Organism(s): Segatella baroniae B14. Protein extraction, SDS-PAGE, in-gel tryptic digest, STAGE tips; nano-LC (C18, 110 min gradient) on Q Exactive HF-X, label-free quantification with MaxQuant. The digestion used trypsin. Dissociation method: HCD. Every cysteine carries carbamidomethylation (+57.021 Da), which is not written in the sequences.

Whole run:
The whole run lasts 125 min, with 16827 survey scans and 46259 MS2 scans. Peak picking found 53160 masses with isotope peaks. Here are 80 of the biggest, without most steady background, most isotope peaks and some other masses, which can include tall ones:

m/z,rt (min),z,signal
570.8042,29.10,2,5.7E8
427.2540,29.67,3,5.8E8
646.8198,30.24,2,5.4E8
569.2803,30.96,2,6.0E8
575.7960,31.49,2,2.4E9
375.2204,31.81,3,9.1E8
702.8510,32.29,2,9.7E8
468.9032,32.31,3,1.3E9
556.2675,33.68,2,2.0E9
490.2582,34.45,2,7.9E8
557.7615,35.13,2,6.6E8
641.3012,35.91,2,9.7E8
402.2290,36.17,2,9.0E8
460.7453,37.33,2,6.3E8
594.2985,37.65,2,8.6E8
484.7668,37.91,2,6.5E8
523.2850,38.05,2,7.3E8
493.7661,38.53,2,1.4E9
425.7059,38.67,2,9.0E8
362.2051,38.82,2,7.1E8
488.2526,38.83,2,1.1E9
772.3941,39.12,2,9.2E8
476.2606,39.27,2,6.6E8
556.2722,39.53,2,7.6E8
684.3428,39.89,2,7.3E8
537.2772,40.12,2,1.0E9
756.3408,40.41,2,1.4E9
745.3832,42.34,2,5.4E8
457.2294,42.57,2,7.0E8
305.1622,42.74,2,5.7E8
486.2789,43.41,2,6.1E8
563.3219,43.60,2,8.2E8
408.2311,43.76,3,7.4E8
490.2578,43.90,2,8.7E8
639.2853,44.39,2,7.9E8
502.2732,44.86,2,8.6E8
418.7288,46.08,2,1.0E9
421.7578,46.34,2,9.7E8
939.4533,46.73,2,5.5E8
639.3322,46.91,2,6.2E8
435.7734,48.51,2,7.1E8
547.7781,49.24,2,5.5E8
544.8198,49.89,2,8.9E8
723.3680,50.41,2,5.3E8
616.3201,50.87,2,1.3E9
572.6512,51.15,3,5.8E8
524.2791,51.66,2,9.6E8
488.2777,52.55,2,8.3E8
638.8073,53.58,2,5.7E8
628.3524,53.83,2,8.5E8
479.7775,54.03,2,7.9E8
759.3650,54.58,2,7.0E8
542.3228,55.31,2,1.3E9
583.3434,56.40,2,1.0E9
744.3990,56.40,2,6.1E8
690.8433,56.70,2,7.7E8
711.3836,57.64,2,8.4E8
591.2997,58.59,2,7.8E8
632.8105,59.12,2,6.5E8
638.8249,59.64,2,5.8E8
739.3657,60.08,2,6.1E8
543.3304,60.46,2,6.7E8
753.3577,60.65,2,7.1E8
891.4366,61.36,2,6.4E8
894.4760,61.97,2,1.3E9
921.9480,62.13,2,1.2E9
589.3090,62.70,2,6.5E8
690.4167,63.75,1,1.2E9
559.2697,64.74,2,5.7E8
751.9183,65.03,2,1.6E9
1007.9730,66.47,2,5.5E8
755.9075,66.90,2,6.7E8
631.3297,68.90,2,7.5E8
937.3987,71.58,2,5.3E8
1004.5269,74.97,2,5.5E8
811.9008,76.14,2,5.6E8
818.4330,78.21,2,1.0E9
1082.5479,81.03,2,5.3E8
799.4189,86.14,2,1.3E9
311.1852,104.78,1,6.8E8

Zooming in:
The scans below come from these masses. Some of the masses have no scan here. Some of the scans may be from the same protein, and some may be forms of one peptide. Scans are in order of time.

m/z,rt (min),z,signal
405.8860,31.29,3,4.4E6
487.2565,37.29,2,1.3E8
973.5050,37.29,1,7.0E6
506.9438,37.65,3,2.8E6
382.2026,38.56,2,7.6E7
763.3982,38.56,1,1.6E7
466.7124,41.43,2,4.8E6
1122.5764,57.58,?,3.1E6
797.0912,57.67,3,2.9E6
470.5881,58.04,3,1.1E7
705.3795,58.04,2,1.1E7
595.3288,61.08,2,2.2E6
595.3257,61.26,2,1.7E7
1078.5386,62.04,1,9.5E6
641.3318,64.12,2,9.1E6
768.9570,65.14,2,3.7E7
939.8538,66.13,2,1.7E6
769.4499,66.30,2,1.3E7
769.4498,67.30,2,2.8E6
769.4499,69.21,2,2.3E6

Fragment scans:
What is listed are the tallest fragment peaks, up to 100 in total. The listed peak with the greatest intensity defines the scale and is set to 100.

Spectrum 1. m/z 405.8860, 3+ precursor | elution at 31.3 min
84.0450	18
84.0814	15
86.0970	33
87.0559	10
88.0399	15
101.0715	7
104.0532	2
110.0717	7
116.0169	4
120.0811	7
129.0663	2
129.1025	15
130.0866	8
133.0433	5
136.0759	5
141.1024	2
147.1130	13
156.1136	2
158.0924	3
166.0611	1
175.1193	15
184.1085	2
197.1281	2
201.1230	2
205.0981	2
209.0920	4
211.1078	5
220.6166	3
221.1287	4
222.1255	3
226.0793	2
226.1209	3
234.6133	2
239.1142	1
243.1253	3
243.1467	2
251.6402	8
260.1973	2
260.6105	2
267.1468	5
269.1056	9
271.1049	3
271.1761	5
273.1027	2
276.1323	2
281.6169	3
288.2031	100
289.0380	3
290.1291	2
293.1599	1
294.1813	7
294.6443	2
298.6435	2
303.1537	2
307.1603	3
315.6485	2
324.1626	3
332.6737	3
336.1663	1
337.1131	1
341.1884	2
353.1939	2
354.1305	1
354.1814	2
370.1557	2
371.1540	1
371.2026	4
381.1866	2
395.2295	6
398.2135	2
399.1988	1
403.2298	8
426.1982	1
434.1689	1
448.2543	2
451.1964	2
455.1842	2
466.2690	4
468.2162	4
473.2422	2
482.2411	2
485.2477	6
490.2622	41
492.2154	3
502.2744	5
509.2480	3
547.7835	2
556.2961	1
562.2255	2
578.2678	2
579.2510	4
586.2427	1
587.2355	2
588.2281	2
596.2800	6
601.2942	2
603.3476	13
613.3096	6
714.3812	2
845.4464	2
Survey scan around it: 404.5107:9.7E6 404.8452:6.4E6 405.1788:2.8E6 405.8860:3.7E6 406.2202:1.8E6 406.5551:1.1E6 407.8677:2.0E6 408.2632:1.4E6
First choice: NKQNQLSDIR
Confidence: 99%
From: Beta-galactosidase (PBR_1723, D8DW02, Segatella baroniae)
Annotated peaks: y1 = 175.1193, y2 = 288.2031, y3 = 403.2298, y4 = 490.2622, y5 = 603.3476, y7 = 845.4464, b2 = 243.1467, b3 = 371.2026, b4 = 485.2477, b4 2+ = 243.1253, b5 = 613.3096, b5 2+ = 307.1603, y1-NH3 = 158.0924, y2-NH3 = 271.1761, y4-NH3 = 473.2422, y6-NH3 = 714.3812, b2-NH3 = 226.1209, b3-H2O = 353.1939, b3-NH3 = 354.1814, b4-NH3 = 468.2162, b4-NH3 2+ = 234.6133, b5-NH3 = 596.2800, b5-NH3 2+ = 298.6435, b7-H2O 2+ = 398.2135, a1 = 87.0559, internal LS = 201.1230, Q-NH3 immonium = 84.0450, K-NH3 immonium = 84.0814, L/I immonium = 86.0970, D immonium = 88.0399, Q immonium = 101.0715

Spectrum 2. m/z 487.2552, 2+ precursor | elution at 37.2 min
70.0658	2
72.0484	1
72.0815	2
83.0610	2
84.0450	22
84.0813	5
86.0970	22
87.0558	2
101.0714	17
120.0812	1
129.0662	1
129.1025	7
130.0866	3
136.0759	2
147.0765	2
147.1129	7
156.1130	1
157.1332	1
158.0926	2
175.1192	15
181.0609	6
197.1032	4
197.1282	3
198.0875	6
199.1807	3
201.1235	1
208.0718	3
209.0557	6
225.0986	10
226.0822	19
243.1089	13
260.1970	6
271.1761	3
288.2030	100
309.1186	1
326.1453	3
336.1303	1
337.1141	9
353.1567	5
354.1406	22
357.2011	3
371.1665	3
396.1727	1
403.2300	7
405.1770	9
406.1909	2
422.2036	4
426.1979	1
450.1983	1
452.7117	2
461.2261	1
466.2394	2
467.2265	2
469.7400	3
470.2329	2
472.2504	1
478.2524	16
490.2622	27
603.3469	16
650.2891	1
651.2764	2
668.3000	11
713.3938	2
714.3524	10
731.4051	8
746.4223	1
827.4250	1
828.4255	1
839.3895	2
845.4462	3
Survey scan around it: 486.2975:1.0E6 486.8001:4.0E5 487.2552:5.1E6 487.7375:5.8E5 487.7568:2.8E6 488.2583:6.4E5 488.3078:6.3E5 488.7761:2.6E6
Against scan 1, the neutral mass is about 242.14 Da lighter. The peaks in common include that scan's y1, y2, y3, y4, y5 and y7. Shifted by that mass: that scan's b4 to 243.1089 (b2 here), b5 to 371.1665 (b3 here).
First choice: QNQLSDIR
Confidence: 99%
From: Beta-galactosidase (PBR_1723, D8DW02, Segatella baroniae)
Annotated peaks: y1 = 175.1192, y2 = 288.2030, y3 = 403.2300, y4 = 490.2622, y5 = 603.3469, y6 = 731.4051, y7 = 845.4462, b2 = 243.1089, b3 = 371.1665, y1-NH3 = 158.0926, y2-NH3 = 271.1761, y4-H2O = 472.2504, y6-H2O = 713.3938, y6-H2O 2+ = 357.2011, y7-NH3 = 828.4255, b2-H2O = 225.0986, b2-NH3 = 226.0822, b3-H2O = 353.1567, b3-NH3 = 354.1406, b4-H2O = 466.2394, b4-NH3 = 467.2265, b6-H2O = 668.3000, a1 = 101.0714, parent-H2O 2+ = 478.2524, internal LS = 201.1235, Q-NH3 immonium = 84.0450, L/I immonium = 86.0970, N immonium = 87.0558

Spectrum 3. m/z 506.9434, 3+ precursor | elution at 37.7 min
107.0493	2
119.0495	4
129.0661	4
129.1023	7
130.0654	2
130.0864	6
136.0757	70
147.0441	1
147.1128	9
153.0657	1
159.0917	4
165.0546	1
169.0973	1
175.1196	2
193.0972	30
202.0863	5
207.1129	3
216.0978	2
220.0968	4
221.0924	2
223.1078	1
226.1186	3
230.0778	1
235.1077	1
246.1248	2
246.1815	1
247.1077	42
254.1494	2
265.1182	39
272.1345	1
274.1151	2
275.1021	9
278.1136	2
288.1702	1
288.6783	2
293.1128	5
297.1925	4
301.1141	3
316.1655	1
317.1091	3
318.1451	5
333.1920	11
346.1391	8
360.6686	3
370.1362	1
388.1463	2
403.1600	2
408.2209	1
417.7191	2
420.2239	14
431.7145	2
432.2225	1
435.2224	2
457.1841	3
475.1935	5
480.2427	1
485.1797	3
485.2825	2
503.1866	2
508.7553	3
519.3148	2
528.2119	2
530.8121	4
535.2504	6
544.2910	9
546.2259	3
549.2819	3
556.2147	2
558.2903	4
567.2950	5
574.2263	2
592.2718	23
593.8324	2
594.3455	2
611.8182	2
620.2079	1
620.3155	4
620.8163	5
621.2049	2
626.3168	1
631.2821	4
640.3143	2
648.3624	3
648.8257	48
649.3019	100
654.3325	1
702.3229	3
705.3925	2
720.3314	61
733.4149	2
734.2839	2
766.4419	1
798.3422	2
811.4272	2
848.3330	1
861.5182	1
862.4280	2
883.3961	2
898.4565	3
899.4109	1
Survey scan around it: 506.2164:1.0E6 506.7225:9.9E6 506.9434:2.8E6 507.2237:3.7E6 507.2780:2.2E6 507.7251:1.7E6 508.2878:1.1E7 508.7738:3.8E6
First choice: PAKPQVSYETTAVK
Confidence: 65%
From: Beta-galactosidase (PBR_1723, D8DW02, Segatella baroniae), if the peptide is right
Annotated peaks: y1 = 147.1128, y2 = 246.1815, y5 = 519.3148, y6 = 648.3624, y7 = 811.4272, y8 = 898.4565, y11 2+ = 611.8182, b2 = 169.0973, b3 = 297.1925, y1-H2O = 129.1023, y1-NH3 = 130.0864, y6-NH3 2+ = 316.1655, Y immonium = 136.0757

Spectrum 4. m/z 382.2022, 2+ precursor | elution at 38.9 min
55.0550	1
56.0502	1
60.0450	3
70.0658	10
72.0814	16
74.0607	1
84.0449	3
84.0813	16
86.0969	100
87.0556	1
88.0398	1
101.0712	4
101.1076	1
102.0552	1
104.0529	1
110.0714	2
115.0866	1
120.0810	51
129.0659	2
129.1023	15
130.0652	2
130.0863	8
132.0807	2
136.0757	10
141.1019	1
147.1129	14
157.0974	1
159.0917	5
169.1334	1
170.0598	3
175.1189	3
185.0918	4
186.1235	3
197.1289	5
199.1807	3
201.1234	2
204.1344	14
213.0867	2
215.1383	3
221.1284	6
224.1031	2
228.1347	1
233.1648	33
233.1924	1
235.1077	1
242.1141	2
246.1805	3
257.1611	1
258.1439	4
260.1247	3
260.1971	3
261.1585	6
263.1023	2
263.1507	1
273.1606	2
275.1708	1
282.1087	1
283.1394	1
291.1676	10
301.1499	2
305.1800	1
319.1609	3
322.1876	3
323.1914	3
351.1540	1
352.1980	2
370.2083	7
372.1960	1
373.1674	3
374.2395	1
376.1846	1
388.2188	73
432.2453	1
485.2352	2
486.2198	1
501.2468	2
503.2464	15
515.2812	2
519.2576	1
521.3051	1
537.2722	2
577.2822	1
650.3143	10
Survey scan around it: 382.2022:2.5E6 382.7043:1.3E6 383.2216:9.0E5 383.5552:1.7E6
First choice: LFDPSGK
Confidence: 99%
From: Beta-galactosidase (PBR_1723, D8DW02, Segatella baroniae)
Annotated peaks: y1 = 147.1129, y2 = 204.1344, y3 = 291.1676, y4 = 388.2188, y5 = 503.2464, y6 = 650.3143, b2 = 261.1585, b3 = 376.1846, y1-H2O = 129.1023, y1-NH3 = 130.0863, y2-H2O = 186.1235, y4-H2O = 370.2083, y5-H2O = 485.2352, y5-NH3 = 486.2198, a2 = 233.1648, internal PS-CO = 157.0974, internal PS = 185.0918, internal DP = 213.0867, internal PSG-H2O = 224.1031, internal FD-CO = 235.1077, internal PSG = 242.1141, internal FD = 263.1023, S immonium = 60.0450, P immonium = 70.0658, K-NH3 immonium = 84.0813, L/I immonium = 86.0969, D immonium = 88.0398, K immonium = 101.1076, F immonium = 120.0810

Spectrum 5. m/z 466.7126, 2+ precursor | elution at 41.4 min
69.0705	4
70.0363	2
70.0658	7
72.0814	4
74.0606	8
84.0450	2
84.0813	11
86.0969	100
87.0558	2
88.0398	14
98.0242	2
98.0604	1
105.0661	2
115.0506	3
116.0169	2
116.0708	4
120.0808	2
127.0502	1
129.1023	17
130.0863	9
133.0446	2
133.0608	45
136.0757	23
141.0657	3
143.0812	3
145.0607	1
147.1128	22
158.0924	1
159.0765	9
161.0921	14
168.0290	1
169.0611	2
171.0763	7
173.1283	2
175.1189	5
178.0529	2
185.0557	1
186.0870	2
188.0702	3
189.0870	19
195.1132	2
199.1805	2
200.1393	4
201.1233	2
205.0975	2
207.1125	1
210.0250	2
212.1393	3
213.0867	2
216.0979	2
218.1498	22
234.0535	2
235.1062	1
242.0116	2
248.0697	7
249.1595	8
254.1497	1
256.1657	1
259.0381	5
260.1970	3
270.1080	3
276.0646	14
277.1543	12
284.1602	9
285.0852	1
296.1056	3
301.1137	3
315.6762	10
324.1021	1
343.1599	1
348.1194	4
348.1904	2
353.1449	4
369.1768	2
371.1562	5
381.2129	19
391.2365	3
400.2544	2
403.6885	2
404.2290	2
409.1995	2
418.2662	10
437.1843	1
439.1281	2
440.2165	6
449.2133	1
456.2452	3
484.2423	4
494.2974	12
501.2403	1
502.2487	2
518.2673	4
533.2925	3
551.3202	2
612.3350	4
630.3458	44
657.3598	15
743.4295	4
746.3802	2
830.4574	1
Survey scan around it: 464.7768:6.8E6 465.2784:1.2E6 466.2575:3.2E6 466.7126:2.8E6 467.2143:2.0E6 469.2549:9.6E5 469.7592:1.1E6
First choice: DCYLYAK
Confidence: 99%
From: Beta-galactosidase (PBR_1723, D8DW02, Segatella baroniae)
Annotated peaks: y1 = 147.1128, y2 = 218.1498, y3 = 381.2129, y4 = 494.2974, y5 = 657.3598, y6 2+ = 409.1995, b2 = 276.0646, b3 = 439.1281, y1-H2O = 129.1023, y1-NH3 = 130.0863, y2-H2O = 200.1393, y2-NH3 = 201.1233, a1 = 88.0398, a2 = 248.0697, internal LYA = 348.1904, internal CYL = 437.1843, internal YLY = 440.2165, K-NH3 immonium = 84.0813, L/I immonium = 86.0969, C(cam) immonium = 133.0446, Y immonium = 136.0757

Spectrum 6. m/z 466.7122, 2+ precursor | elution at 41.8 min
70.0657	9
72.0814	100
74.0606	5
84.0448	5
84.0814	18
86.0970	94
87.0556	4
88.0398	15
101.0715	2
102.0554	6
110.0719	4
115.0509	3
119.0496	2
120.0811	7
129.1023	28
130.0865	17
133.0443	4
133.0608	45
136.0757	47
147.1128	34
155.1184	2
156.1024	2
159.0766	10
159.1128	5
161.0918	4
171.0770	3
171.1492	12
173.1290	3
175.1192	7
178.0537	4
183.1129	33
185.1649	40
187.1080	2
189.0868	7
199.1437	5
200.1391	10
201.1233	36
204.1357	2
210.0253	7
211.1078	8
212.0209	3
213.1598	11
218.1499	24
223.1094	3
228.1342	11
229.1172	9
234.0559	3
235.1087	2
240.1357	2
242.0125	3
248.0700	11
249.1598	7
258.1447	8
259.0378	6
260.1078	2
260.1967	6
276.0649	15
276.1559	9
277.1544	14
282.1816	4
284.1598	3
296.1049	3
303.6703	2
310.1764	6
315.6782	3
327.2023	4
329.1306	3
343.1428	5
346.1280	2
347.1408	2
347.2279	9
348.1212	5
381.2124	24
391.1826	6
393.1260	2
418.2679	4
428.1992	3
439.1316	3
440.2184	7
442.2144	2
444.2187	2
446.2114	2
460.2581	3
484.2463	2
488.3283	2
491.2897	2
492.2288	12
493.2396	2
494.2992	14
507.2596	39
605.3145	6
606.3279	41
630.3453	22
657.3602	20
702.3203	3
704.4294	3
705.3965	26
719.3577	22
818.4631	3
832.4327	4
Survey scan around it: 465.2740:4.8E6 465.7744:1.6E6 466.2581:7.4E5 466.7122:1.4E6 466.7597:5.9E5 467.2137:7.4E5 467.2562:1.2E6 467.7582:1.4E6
The same precursor as scan 5 and at about the same time. Recurring here: that scan's b2, b3, y1, y2, y3, y4 and y5.
First choice: DCYLYAK
Confidence: 99%
From: Beta-galactosidase (PBR_1723, D8DW02, Segatella baroniae)
Annotated peaks: y1 = 147.1128, y2 = 218.1499, y3 = 381.2124, y4 = 494.2992, y5 = 657.3602, b2 = 276.0649, b3 = 439.1316, y1-H2O = 129.1023, y1-NH3 = 130.0865, y2-H2O = 200.1391, y2-NH3 = 201.1233, a1 = 88.0398, a2 = 248.0700, internal YLY = 440.2184, K-NH3 immonium = 84.0814, L/I immonium = 86.0970, C(cam) immonium = 133.0443, Y immonium = 136.0757
Looks chimeric with: VLNITDEK, charge 2, m/z 466.26; its peaks: b2 = 213.1598, y2 = 276.1559, b3 = 327.2023, y3 = 391.1826, y4 = 492.2288, y5 = 605.3145, y6 = 719.3577

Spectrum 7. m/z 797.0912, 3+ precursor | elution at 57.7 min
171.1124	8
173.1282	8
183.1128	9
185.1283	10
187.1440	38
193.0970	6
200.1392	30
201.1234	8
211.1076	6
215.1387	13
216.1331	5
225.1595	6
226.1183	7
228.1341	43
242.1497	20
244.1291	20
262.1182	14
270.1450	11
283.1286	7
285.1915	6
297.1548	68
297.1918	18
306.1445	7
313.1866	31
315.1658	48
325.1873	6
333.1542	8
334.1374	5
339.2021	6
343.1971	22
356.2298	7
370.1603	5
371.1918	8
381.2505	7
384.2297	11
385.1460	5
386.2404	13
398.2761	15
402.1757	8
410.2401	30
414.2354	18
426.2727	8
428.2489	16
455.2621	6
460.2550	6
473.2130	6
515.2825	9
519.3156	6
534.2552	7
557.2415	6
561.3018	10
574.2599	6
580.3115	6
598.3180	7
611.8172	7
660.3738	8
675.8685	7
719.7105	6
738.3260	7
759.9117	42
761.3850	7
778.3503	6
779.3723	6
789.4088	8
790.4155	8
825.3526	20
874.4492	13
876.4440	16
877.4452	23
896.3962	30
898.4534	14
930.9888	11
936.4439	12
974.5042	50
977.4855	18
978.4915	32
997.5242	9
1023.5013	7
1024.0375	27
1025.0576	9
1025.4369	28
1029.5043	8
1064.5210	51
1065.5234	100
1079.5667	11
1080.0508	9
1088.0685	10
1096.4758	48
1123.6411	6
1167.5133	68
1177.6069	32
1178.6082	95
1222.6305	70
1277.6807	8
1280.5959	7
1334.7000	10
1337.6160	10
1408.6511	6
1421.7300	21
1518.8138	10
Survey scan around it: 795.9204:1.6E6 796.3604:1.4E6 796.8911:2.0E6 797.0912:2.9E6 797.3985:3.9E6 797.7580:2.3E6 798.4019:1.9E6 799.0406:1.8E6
First choice: TLQVSLNDPAKPQVSYETTAVK
Confidence: 99%
From: Beta-galactosidase (PBR_1723, D8DW02, Segatella baroniae)
Annotated peaks: y5 = 519.3156, y8 = 898.4534, y9 = 997.5242, y11 = 1222.6305, y11 2+ = 611.8172, y12 2+ = 675.8685, y14 = 1518.8138, y14 2+ = 759.9117, y16 2+ = 874.4492, y17 2+ = 930.9888, y18 2+ = 974.5042, y19 2+ = 1024.0375, y20 2+ = 1088.0685, b2 = 215.1387, b3 = 343.1971, y4-NH3 2+ = 201.1234, b3-H2O = 325.1873, a2 = 187.1440, internal QVS-H2O = 297.1548, internal PAK = 297.1918, internal QVS = 315.1658, internal VSLN = 414.2354, internal LQVS = 428.2489

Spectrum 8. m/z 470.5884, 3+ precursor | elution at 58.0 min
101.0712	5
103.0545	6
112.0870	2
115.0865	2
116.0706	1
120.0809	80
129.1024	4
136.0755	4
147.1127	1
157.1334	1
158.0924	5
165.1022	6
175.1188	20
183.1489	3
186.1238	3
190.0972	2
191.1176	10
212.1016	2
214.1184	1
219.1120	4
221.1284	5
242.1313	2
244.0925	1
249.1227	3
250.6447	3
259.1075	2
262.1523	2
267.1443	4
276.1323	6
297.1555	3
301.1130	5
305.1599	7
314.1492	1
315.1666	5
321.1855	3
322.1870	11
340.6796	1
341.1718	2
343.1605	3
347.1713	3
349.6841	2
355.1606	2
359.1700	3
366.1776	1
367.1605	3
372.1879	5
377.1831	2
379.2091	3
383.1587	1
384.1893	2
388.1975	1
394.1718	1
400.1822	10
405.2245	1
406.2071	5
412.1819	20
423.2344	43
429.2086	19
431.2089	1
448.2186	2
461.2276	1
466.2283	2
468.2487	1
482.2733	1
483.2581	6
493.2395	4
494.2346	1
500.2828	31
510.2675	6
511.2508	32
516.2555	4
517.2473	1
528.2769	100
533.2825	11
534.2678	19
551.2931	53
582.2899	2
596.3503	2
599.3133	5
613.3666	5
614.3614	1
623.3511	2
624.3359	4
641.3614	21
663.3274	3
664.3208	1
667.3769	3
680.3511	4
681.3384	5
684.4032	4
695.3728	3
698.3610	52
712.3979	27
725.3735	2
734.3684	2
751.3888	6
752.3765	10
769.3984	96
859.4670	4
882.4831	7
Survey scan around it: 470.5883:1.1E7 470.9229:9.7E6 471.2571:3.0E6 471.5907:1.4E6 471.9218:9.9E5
First choice: KGENVIAFQTFR
Confidence: 99%
From: Beta-galactosidase (PBR_1723, D8DW02, Segatella baroniae)
Annotated peaks: y1 = 175.1188, y2 = 322.1870, y3 = 423.2344, y4 = 551.2931, y5 = 698.3610, y5 2+ = 349.6841, y6 = 769.3984, y7 = 882.4831, b2 = 186.1238, b3 = 315.1666, b4 = 429.2086, b5 = 528.2769, b6 = 641.3614, b6 2+ = 321.1855, b7 = 712.3979, b8 = 859.4670, y1-NH3 = 158.0924, y2-NH3 = 305.1599, y3-H2O = 405.2245, y3-NH3 = 406.2071, y4-H2O = 533.2825, y4-NH3 = 534.2678, y4-H2O 2+ = 267.1443, y5-H2O = 680.3511, y5-NH3 = 681.3384, y5-H2O 2+ = 340.6796, y5-NH3 2+ = 341.1718, y6-H2O = 751.3888, y6-NH3 = 752.3765, y8-H2O 2+ = 482.2733, b3-H2O = 297.1555, b4-NH3 = 412.1819, b5-H2O = 510.2675, b5-NH3 = 511.2508, b6-H2O = 623.3511, b6-NH3 = 624.3359, b7-NH3 = 695.3728, a5 = 500.2828, a6 = 613.3666, a7 = 684.4032, internal AF-CO = 191.1176, internal NV = 214.1184, internal AF = 219.1120, internal TF-CO = 221.1284, internal EN = 244.0925, internal TF = 249.1227, internal FQ = 276.1323, internal GEN = 301.1130, internal ENV = 343.1605, internal AFQ = 347.1713, internal FQT-H2O = 359.1700, internal FQT = 377.1831, internal GENV = 400.1822, internal AFQT = 448.2186, Q immonium = 101.0712, R-NH3 immonium = 112.0870, F immonium = 120.0809

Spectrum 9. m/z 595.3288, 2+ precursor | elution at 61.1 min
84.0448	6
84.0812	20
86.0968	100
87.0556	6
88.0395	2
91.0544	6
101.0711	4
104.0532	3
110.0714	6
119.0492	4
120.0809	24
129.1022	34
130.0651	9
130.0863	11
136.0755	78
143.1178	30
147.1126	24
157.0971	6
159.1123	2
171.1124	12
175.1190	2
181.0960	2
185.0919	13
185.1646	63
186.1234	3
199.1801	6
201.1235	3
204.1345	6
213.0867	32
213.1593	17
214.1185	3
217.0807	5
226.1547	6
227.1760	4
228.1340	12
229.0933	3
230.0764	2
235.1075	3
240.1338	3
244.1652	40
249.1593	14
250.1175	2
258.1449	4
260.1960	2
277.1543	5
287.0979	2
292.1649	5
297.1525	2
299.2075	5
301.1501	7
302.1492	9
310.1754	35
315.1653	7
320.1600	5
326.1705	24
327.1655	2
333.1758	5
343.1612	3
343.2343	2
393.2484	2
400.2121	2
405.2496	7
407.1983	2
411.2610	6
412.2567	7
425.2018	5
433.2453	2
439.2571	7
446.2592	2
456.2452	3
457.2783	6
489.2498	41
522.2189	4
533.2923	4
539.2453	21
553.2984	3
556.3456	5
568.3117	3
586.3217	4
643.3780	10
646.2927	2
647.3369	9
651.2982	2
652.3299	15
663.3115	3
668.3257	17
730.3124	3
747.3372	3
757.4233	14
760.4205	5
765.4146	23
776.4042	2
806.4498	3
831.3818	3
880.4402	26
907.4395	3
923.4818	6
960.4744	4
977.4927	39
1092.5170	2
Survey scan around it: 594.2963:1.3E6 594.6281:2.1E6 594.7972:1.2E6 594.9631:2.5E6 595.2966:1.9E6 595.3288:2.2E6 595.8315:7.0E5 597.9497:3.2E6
First choice: IVPDLINDYK
Confidence: 99%
From: Beta-galactosidase (PBR_1723, D8DW02, Segatella baroniae)
Annotated peaks: y1 = 147.1126, y2 = 310.1754, y3 = 425.2018, y4 = 539.2453, y5 = 652.3299, y6 = 765.4146, y7 = 880.4402, y8 = 977.4927, y8 2+ = 489.2498, b2 = 213.1593, y1-H2O = 129.1022, y1-NH3 = 130.0863, y2-H2O = 292.1649, y4-NH3 = 522.2189, y8-NH3 = 960.4744, a2 = 185.1646, parent-H2O 2+ = 586.3217, internal PD-CO = 185.0919, internal LI-CO = 199.1801, internal PD = 213.0867, internal LI = 227.1760, internal IN = 228.1340, internal ND = 230.0764, internal PDL = 326.1705, internal IND = 343.1612, internal PDLI = 439.2571, internal DLIN = 456.2452, internal PDLIN = 553.2984, internal PDLIND = 668.3257, K-NH3 immonium = 84.0812, L/I immonium = 86.0968, N immonium = 87.0556, D immonium = 88.0395, Y immonium = 136.0755
Looks chimeric with: YINNANGIYLNSIEGK, charge 3, m/z 594.97; its peaks: y2 = 204.1345, b2 = 277.1543, y3 = 333.1758, y4 = 446.2592, y5 = 533.2923, y6 = 647.3369, b7 = 747.3372, y7 = 760.4205, y8 = 923.4818

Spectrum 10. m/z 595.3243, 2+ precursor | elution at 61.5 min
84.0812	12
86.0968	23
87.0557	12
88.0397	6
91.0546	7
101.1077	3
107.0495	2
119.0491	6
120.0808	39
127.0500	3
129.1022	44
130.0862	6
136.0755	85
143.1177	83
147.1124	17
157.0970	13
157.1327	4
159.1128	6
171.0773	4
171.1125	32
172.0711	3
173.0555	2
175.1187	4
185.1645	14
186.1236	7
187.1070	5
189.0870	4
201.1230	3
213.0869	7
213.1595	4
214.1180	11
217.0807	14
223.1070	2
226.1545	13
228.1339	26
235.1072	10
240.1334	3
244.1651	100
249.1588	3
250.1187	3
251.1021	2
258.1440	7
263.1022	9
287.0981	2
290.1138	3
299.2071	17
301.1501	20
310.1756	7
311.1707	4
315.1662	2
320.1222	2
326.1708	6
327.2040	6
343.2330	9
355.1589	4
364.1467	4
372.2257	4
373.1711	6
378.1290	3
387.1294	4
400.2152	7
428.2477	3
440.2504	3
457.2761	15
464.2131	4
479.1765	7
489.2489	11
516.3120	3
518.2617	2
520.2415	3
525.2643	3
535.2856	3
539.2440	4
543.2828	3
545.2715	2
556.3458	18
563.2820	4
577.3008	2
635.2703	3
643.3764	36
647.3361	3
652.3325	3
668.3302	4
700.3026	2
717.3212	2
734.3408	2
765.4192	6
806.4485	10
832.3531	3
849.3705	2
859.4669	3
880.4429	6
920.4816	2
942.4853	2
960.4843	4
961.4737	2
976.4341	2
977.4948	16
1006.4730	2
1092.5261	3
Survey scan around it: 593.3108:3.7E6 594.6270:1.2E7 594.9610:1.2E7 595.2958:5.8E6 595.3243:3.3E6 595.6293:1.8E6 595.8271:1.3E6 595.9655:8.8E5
Same precursor as scan 9 and at about the same time. Shared peaks include that scan's y1, y2, y4, y5, y6, y7, y8 and y8 2+.
First choice: IVPDLINDYK
Confidence: 99%
From: Beta-galactosidase (PBR_1723, D8DW02, Segatella baroniae)
Annotated peaks: y1 = 147.1124, y2 = 310.1756, y4 = 539.2440, y5 = 652.3325, y6 = 765.4192, y7 = 880.4429, y8 = 977.4948, y8 2+ = 489.2489, b2 = 213.1595, y1-H2O = 129.1022, y1-NH3 = 130.0862, a2 = 185.1645, internal PDL = 326.1708, K-NH3 immonium = 84.0812, L/I immonium = 86.0968, N immonium = 87.0557, D immonium = 88.0397, K immonium = 101.1077, Y immonium = 136.0755
Looks chimeric with: AVGVTDFDGNYSVNVPK, charge 3, m/z 594.63; its peaks: b2 = 171.1125, b3 = 228.1339, y2 = 244.1651, b4 = 327.2040, y3 = 343.2330, b5 = 428.2477, y4 = 457.2761, y5 = 556.3458, y6 = 643.3764, y8 = 920.4816, b10 = 976.4341, y10 = 1092.5261

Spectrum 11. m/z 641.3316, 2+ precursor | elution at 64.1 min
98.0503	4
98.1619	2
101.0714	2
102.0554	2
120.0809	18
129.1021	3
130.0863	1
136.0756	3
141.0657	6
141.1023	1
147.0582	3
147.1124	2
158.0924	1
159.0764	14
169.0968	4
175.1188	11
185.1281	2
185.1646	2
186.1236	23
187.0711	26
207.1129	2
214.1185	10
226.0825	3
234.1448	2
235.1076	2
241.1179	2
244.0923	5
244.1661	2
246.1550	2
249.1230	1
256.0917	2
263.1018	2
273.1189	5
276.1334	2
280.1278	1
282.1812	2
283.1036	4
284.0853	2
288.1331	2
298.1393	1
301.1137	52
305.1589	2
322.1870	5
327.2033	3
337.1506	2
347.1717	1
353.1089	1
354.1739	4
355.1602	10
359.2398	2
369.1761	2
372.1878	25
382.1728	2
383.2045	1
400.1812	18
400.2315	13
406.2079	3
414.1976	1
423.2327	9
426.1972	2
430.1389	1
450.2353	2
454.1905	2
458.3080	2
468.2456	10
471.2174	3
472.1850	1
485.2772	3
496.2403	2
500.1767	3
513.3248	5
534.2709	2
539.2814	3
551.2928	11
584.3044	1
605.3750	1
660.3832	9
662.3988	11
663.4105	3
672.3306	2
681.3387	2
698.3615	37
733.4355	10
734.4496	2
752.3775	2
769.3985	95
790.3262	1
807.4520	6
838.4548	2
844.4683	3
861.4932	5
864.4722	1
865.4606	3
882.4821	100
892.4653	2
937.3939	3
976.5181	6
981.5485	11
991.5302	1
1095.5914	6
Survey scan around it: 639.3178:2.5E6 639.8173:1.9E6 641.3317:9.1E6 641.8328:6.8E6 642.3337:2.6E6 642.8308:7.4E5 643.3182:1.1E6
Compared with scan 8, this peptide measures about 128.09 Da lighter. Recurring here: that scan's y1, y2, y3, y4, y5, y6 and y7. Shifted by that mass: scan 8's b3 to 187.0711 (b2 here), b4 to 301.1137 (b3 here), b5 to 400.1812 (b4 here), b7 to 584.3044 (b6 here).
First choice: GENVIAFQTFR
Confidence: 99%
From: Beta-galactosidase (PBR_1723, D8DW02, Segatella baroniae)
Annotated peaks: y1 = 175.1188, y2 = 322.1870, y3 = 423.2327, y4 = 551.2928, y5 = 698.3615, y6 = 769.3985, y7 = 882.4821, y8 = 981.5485, y9 = 1095.5914, b2 = 187.0711, b3 = 301.1137, b4 = 400.1812, b6 = 584.3044, y1-NH3 = 158.0924, y2-NH3 = 305.1589, y3-NH3 = 406.2079, y4-NH3 = 534.2709, y5-NH3 = 681.3387, y6-NH3 = 752.3775, y7-H2O = 864.4722, y7-NH3 = 865.4606, b3-H2O = 283.1036, b3-NH3 = 284.0853, b4-H2O = 382.1728, b5-NH3 = 496.2403, a2 = 159.0764, a3 = 273.1189, a4 = 372.1878, internal IA = 185.1281, internal NV-CO = 186.1236, internal NV = 214.1185, internal EN-H2O = 226.0825, internal EN = 244.0923, internal TF = 249.1230, internal FQ = 276.1334, internal NVI = 327.2033, internal AFQ = 347.1717, Q immonium = 101.0714, E immonium = 102.0554, F immonium = 120.0809

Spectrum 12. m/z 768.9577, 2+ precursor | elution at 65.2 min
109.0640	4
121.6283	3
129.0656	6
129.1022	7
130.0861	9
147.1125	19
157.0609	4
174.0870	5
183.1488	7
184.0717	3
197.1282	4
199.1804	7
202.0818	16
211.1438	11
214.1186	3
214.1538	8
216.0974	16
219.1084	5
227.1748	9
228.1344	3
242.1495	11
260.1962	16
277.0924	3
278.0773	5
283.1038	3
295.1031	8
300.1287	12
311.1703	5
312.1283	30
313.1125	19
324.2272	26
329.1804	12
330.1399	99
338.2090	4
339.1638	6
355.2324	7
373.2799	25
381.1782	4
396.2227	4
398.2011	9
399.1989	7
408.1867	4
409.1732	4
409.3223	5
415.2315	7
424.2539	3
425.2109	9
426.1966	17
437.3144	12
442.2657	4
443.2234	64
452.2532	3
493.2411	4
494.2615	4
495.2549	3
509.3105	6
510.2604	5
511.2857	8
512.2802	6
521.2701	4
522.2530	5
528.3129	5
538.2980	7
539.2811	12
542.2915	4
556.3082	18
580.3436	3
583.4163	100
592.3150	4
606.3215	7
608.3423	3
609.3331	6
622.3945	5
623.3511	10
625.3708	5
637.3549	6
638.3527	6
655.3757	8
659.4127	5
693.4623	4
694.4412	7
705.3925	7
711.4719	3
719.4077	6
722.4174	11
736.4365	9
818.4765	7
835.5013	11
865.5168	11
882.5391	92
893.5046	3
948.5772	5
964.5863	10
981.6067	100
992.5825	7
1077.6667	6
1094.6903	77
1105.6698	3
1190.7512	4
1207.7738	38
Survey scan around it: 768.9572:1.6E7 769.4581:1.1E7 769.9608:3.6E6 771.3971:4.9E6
First choice: NSQLLVNGQPILIK
Confidence: 99%
From: Beta-galactosidase (PBR_1723, D8DW02, Segatella baroniae)
Annotated peaks: y1 = 147.1125, y2 = 260.1962, y3 = 373.2799, y5 = 583.4163, y6 = 711.4719, y8 = 882.5391, y9 = 981.6067, y10 = 1094.6903, y11 = 1207.7738, b2 = 202.0818, b3 = 330.1399, b4 = 443.2234, b5 = 556.3082, b6 = 655.3757, y1-H2O = 129.1022, y1-NH3 = 130.0861, y6-NH3 = 694.4412, y8-NH3 = 865.5168, y9-NH3 = 964.5863, y10-NH3 = 1077.6667, y11-NH3 = 1190.7512, b2-H2O = 184.0717, b3-H2O = 312.1283, b3-NH3 = 313.1125, b4-H2O = 425.2109, b4-NH3 = 426.1966, b5-H2O = 538.2980, b5-NH3 = 539.2811, b6-NH3 = 638.3527, a2 = 174.0870, a4 = 415.2315, a5 = 528.3129, internal PI-CO = 183.1488, internal LL-CO = 199.1804, internal PI = 211.1438, internal VN = 214.1186, internal QL-CO = 214.1538, internal SQ = 216.0974, internal LL = 227.1748, internal QL = 242.1495, internal NGQ = 300.1287, internal SQL-H2O = 311.1703, internal PIL = 324.2272, internal SQL = 329.1804, internal QLL = 355.2324, internal GQPI = 396.2227, internal VNGQ = 399.1989, internal PILI = 437.3144, internal SQLL = 442.2657

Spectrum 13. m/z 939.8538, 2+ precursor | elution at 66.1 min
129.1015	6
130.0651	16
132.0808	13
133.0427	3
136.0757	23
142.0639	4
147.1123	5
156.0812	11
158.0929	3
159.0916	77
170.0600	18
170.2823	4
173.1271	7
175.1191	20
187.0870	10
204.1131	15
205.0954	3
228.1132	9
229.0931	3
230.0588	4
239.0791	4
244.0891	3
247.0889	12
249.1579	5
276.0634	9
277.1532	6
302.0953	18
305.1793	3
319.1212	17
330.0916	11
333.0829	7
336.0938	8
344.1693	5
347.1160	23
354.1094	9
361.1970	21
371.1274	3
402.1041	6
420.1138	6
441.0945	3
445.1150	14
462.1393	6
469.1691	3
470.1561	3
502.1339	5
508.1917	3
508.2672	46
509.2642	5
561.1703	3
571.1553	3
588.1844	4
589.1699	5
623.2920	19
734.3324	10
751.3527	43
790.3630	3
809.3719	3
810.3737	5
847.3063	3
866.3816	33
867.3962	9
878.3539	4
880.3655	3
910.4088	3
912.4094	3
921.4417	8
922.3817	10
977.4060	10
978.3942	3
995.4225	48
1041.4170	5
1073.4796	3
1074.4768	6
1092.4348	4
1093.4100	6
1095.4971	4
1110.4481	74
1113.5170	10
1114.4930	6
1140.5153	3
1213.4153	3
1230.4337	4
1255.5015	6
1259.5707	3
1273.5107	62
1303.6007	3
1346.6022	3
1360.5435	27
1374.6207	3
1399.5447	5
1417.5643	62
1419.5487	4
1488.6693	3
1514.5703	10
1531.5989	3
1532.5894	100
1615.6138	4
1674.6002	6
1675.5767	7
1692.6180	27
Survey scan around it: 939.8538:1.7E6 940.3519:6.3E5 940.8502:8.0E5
First choice: WCDGSYDEDQDFWR
Confidence: 99%
From: Beta-galactosidase (PBR_1723, D8DW02, Segatella baroniae)
Annotated peaks: y1 = 175.1191, y2 = 361.1970, y3 = 508.2672, y4 = 623.2920, y5 = 751.3527, y6 = 866.3816, y7 = 995.4225, y8 = 1110.4481, y9 = 1273.5107, y10 = 1360.5435, y11 = 1417.5643, y12 = 1532.5894, y13 = 1692.6180, b2 = 347.1160, b3 = 462.1393, y1-NH3 = 158.0929, y2-NH3 = 344.1693, y5-NH3 = 734.3324, y7-H2O = 977.4060, y7-NH3 = 978.3942, y8-H2O = 1092.4348, y8-NH3 = 1093.4100, y9-H2O = 1255.5015, y11-H2O = 1399.5447, y12-H2O = 1514.5703, y13-H2O = 1674.6002, y13-NH3 = 1675.5767, b5-H2O = 588.1844, a2 = 319.1212, internal CD = 276.0634, C(cam) immonium = 133.0427, Y immonium = 136.0757, W immonium = 159.0916

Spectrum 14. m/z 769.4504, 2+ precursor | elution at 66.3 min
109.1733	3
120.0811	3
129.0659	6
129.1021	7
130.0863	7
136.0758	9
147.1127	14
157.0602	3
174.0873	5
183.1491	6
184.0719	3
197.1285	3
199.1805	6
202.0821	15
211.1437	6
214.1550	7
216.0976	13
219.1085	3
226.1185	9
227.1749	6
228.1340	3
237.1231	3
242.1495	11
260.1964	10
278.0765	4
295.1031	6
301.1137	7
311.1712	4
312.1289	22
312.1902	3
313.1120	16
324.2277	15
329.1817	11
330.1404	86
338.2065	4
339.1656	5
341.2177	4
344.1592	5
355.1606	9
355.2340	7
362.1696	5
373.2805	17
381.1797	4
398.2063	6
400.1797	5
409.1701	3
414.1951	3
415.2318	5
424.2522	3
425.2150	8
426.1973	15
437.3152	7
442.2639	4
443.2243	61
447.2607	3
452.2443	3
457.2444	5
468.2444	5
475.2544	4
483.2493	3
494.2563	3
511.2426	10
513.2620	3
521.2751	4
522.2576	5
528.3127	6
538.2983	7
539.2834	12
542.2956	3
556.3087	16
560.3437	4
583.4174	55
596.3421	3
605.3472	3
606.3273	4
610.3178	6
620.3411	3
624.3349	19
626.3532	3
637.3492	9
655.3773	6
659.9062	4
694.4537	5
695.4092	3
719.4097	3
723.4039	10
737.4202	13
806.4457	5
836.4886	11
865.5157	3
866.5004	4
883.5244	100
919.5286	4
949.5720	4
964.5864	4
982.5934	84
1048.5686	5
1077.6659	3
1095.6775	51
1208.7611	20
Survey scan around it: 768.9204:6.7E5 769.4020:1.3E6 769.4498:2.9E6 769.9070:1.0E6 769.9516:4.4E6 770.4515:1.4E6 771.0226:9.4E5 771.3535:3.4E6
Relative to scan 12, this peptide measures about 0.99 Da heavier. The peaks in common include that scan's b3, b4, b5, b6, y1, y2, y3 and y5. Shifted by that mass: that scan's y8 to 883.5244, y9 to 982.5934, y10 to 1095.6775, y11 to 1208.7611.
First choice: NSQLLVN(+0.98)GQPILIK
Confidence: 95%
From: Beta-galactosidase (PBR_1723, D8DW02, Segatella baroniae)
Annotated peaks: y1 = 147.1127, y2 = 260.1964, y3 = 373.2805, y5 = 583.4174, y8 = 883.5244, y8 2+ = 442.2639, y9 = 982.5934, y10 = 1095.6775, y11 = 1208.7611, b2 = 202.0821, b3 = 330.1404, b4 = 443.2243, b5 = 556.3087, b6 = 655.3773, y1-H2O = 129.1021, y1-NH3 = 130.0863, y6-NH3 = 694.4537, y8-NH3 = 866.5004, b2-H2O = 184.0719, b3-H2O = 312.1289, b3-NH3 = 313.1120, b4-H2O = 425.2150, b4-NH3 = 426.1973, b5-H2O = 538.2983, b5-NH3 = 539.2834, a2 = 174.0873, a4 = 415.2318, a5 = 528.3127, internal PI-CO = 183.1491, internal LL-CO = 199.1805, internal PI = 211.1437, internal QL-CO = 214.1550, internal SQ = 216.0976, internal QP = 226.1185, internal LL = 227.1749, internal QL = 242.1495, internal N(+0.98)GQ = 301.1137, internal SQL-H2O = 311.1712, internal PIL = 324.2277, internal SQL = 329.1817, internal QLL = 355.2340, internal VN(+0.98)GQ = 400.1797, internal PILI = 437.3152

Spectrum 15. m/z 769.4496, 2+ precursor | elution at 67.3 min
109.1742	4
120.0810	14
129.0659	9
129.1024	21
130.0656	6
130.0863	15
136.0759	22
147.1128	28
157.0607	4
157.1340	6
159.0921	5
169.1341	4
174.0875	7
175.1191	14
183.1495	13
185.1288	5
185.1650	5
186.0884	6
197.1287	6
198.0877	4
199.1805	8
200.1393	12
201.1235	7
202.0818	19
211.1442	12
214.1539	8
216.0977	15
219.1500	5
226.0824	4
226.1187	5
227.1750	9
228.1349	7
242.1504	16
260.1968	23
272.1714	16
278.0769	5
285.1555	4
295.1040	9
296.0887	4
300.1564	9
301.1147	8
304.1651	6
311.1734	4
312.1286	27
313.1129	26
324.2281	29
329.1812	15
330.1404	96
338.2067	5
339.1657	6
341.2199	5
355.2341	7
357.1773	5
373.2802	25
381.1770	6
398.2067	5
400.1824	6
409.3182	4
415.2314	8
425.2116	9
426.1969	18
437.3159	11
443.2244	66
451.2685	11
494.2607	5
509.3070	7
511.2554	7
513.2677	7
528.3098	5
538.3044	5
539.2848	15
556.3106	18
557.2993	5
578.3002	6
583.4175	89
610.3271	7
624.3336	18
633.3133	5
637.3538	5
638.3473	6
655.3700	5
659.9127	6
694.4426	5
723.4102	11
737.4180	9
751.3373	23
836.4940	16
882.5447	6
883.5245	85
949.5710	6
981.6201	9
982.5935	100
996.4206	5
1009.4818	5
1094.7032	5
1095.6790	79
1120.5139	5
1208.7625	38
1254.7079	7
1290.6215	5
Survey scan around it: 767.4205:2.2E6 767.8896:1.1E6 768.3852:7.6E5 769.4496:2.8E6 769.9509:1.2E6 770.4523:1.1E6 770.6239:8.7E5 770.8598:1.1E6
The same precursor as scan 14. Recurring here: scan 14's y1, y2, y3, y5, y8, y9, y10 and y11.
First choice: NSQLLVN(+0.98)GQPILIK
Confidence: 95%
From: Beta-galactosidase (PBR_1723, D8DW02, Segatella baroniae)
Annotated peaks: y1 = 147.1128, y2 = 260.1968, y3 = 373.2802, y5 = 583.4175, y8 = 883.5245, y9 = 982.5935, y10 = 1095.6790, y11 = 1208.7625, b2 = 202.0818, b3 = 330.1404, b4 = 443.2244, b5 = 556.3106, y1-H2O = 129.1024, y1-NH3 = 130.0863, y6-NH3 = 694.4426, b3-H2O = 312.1286, b3-NH3 = 313.1129, b4-H2O = 425.2116, b4-NH3 = 426.1969, b5-NH3 = 539.2848, b6-NH3 = 638.3473, a2 = 174.0875, a4 = 415.2314, a5 = 528.3098, internal PI-CO = 183.1495, internal GQ = 186.0884, internal SQ-H2O = 198.0877, internal LL-CO = 199.1805, internal PI = 211.1442, internal QL-CO = 214.1539, internal SQ = 216.0977, internal QP = 226.1187, internal LL = 227.1750, internal QL = 242.1504, internal N(+0.98)GQ = 301.1147, internal SQL-H2O = 311.1734, internal PIL = 324.2281, internal SQL = 329.1812, internal QLL = 355.2341, internal VN(+0.98)GQ = 400.1824

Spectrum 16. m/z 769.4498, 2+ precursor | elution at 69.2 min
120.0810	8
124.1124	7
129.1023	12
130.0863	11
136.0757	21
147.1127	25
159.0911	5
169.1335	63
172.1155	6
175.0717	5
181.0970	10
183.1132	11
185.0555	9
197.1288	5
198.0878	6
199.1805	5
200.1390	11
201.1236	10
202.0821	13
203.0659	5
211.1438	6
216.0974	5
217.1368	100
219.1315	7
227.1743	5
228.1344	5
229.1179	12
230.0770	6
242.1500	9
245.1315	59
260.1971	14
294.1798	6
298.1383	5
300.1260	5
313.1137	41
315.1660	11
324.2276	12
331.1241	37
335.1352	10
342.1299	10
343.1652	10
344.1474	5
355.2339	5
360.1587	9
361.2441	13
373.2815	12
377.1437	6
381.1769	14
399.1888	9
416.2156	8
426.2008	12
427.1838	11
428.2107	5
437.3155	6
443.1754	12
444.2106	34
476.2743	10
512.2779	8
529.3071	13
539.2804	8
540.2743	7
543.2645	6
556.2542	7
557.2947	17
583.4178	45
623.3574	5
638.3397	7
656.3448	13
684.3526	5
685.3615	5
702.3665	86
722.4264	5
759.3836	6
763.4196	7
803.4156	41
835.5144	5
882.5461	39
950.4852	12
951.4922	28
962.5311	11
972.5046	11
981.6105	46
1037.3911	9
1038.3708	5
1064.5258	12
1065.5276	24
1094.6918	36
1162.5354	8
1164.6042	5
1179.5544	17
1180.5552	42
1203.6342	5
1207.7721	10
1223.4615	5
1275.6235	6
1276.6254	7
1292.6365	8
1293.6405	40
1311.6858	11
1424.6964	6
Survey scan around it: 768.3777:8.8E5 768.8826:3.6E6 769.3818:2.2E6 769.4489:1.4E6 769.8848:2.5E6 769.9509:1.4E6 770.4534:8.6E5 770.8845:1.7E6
Same precursor as scan 15, but 2 min later. A modification may sit on another residue here, which would move the fragments between the two sites. Shared peaks include scan 15's y1, y2, y3 and y5.
First choice: N(+0.98)SQLLVNGQPILIK
Confidence: 90%
Next best: NSQ(+0.98)LLVNGQPILIK (10%)
The doubt is over which residue is modified.
From: Beta-galactosidase (PBR_1723, D8DW02, Segatella baroniae)
Annotated peaks for the leading candidate: y1 = 147.1127, y2 = 260.1971, y3 = 373.2815, y5 = 583.4178, y8 = 882.5461, y9 = 981.6105, y10 = 1094.6918, y11 = 1207.7721, b2 = 203.0659, b3 = 331.1241, b4 = 444.2106, b5 = 557.2947, y1-H2O = 129.1023, y1-NH3 = 130.0863, b2-H2O = 185.0555, b3-H2O = 313.1137, b4-H2O = 426.2008, b4-NH3 = 427.1838, b5-H2O = 539.2804, b5-NH3 = 540.2743, a2 = 175.0717, a4 = 416.2156, internal PIL = 324.2276, internal QLL = 355.2339, internal PILI = 437.3155

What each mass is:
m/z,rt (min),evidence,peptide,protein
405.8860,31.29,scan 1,NKQNQLSDIR,Beta-galactosidase (D8DW02)
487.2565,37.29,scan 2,QNQLSDIR,Beta-galactosidase (D8DW02)
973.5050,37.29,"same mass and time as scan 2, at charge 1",QNQLSDIR,Beta-galactosidase (D8DW02)
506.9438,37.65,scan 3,PAKPQVSYETTAVK (uncertain),"Beta-galactosidase (D8DW02), if the peptide is right"
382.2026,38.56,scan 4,LFDPSGK,Beta-galactosidase (D8DW02)
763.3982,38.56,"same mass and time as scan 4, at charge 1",LFDPSGK,Beta-galactosidase (D8DW02)
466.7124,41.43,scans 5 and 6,DCYLYAK,Beta-galactosidase (D8DW02)
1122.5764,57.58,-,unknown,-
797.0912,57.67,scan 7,TLQVSLNDPAKPQVSYETTAVK,Beta-galactosidase (D8DW02)
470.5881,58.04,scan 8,KGENVIAFQTFR,Beta-galactosidase (D8DW02)
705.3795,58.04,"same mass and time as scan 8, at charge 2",KGENVIAFQTFR,Beta-galactosidase (D8DW02)
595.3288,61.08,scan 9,IVPDLINDYK,Beta-galactosidase (D8DW02)
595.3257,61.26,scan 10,IVPDLINDYK,Beta-galactosidase (D8DW02)
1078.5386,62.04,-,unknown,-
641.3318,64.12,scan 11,GENVIAFQTFR,Beta-galactosidase (D8DW02)
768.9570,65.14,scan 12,NSQLLVNGQPILIK,Beta-galactosidase (D8DW02)
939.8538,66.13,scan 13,WCDGSYDEDQDFWR,Beta-galactosidase (D8DW02)
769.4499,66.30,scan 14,NSQLLVN(+0.98)GQPILIK,Beta-galactosidase (D8DW02)
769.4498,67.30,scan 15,NSQLLVN(+0.98)GQPILIK,Beta-galactosidase (D8DW02)
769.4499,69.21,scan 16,N(+0.98)SQLLVNGQPILIK (site uncertain),Beta-galactosidase (D8DW02)

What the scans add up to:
- Scans 1, 2, 4, 5, 6, 7, 8, 9, 10, 11, 12, 13, 14, 15 and 16: 10 peptides of Beta-galactosidase (PBR_1723, D8DW02, Segatella baroniae). These scans cover residues 208-233, 240-266, 286-292, 328-349 and 359-372 of its 1064 residues. Scan 3 may belong here too.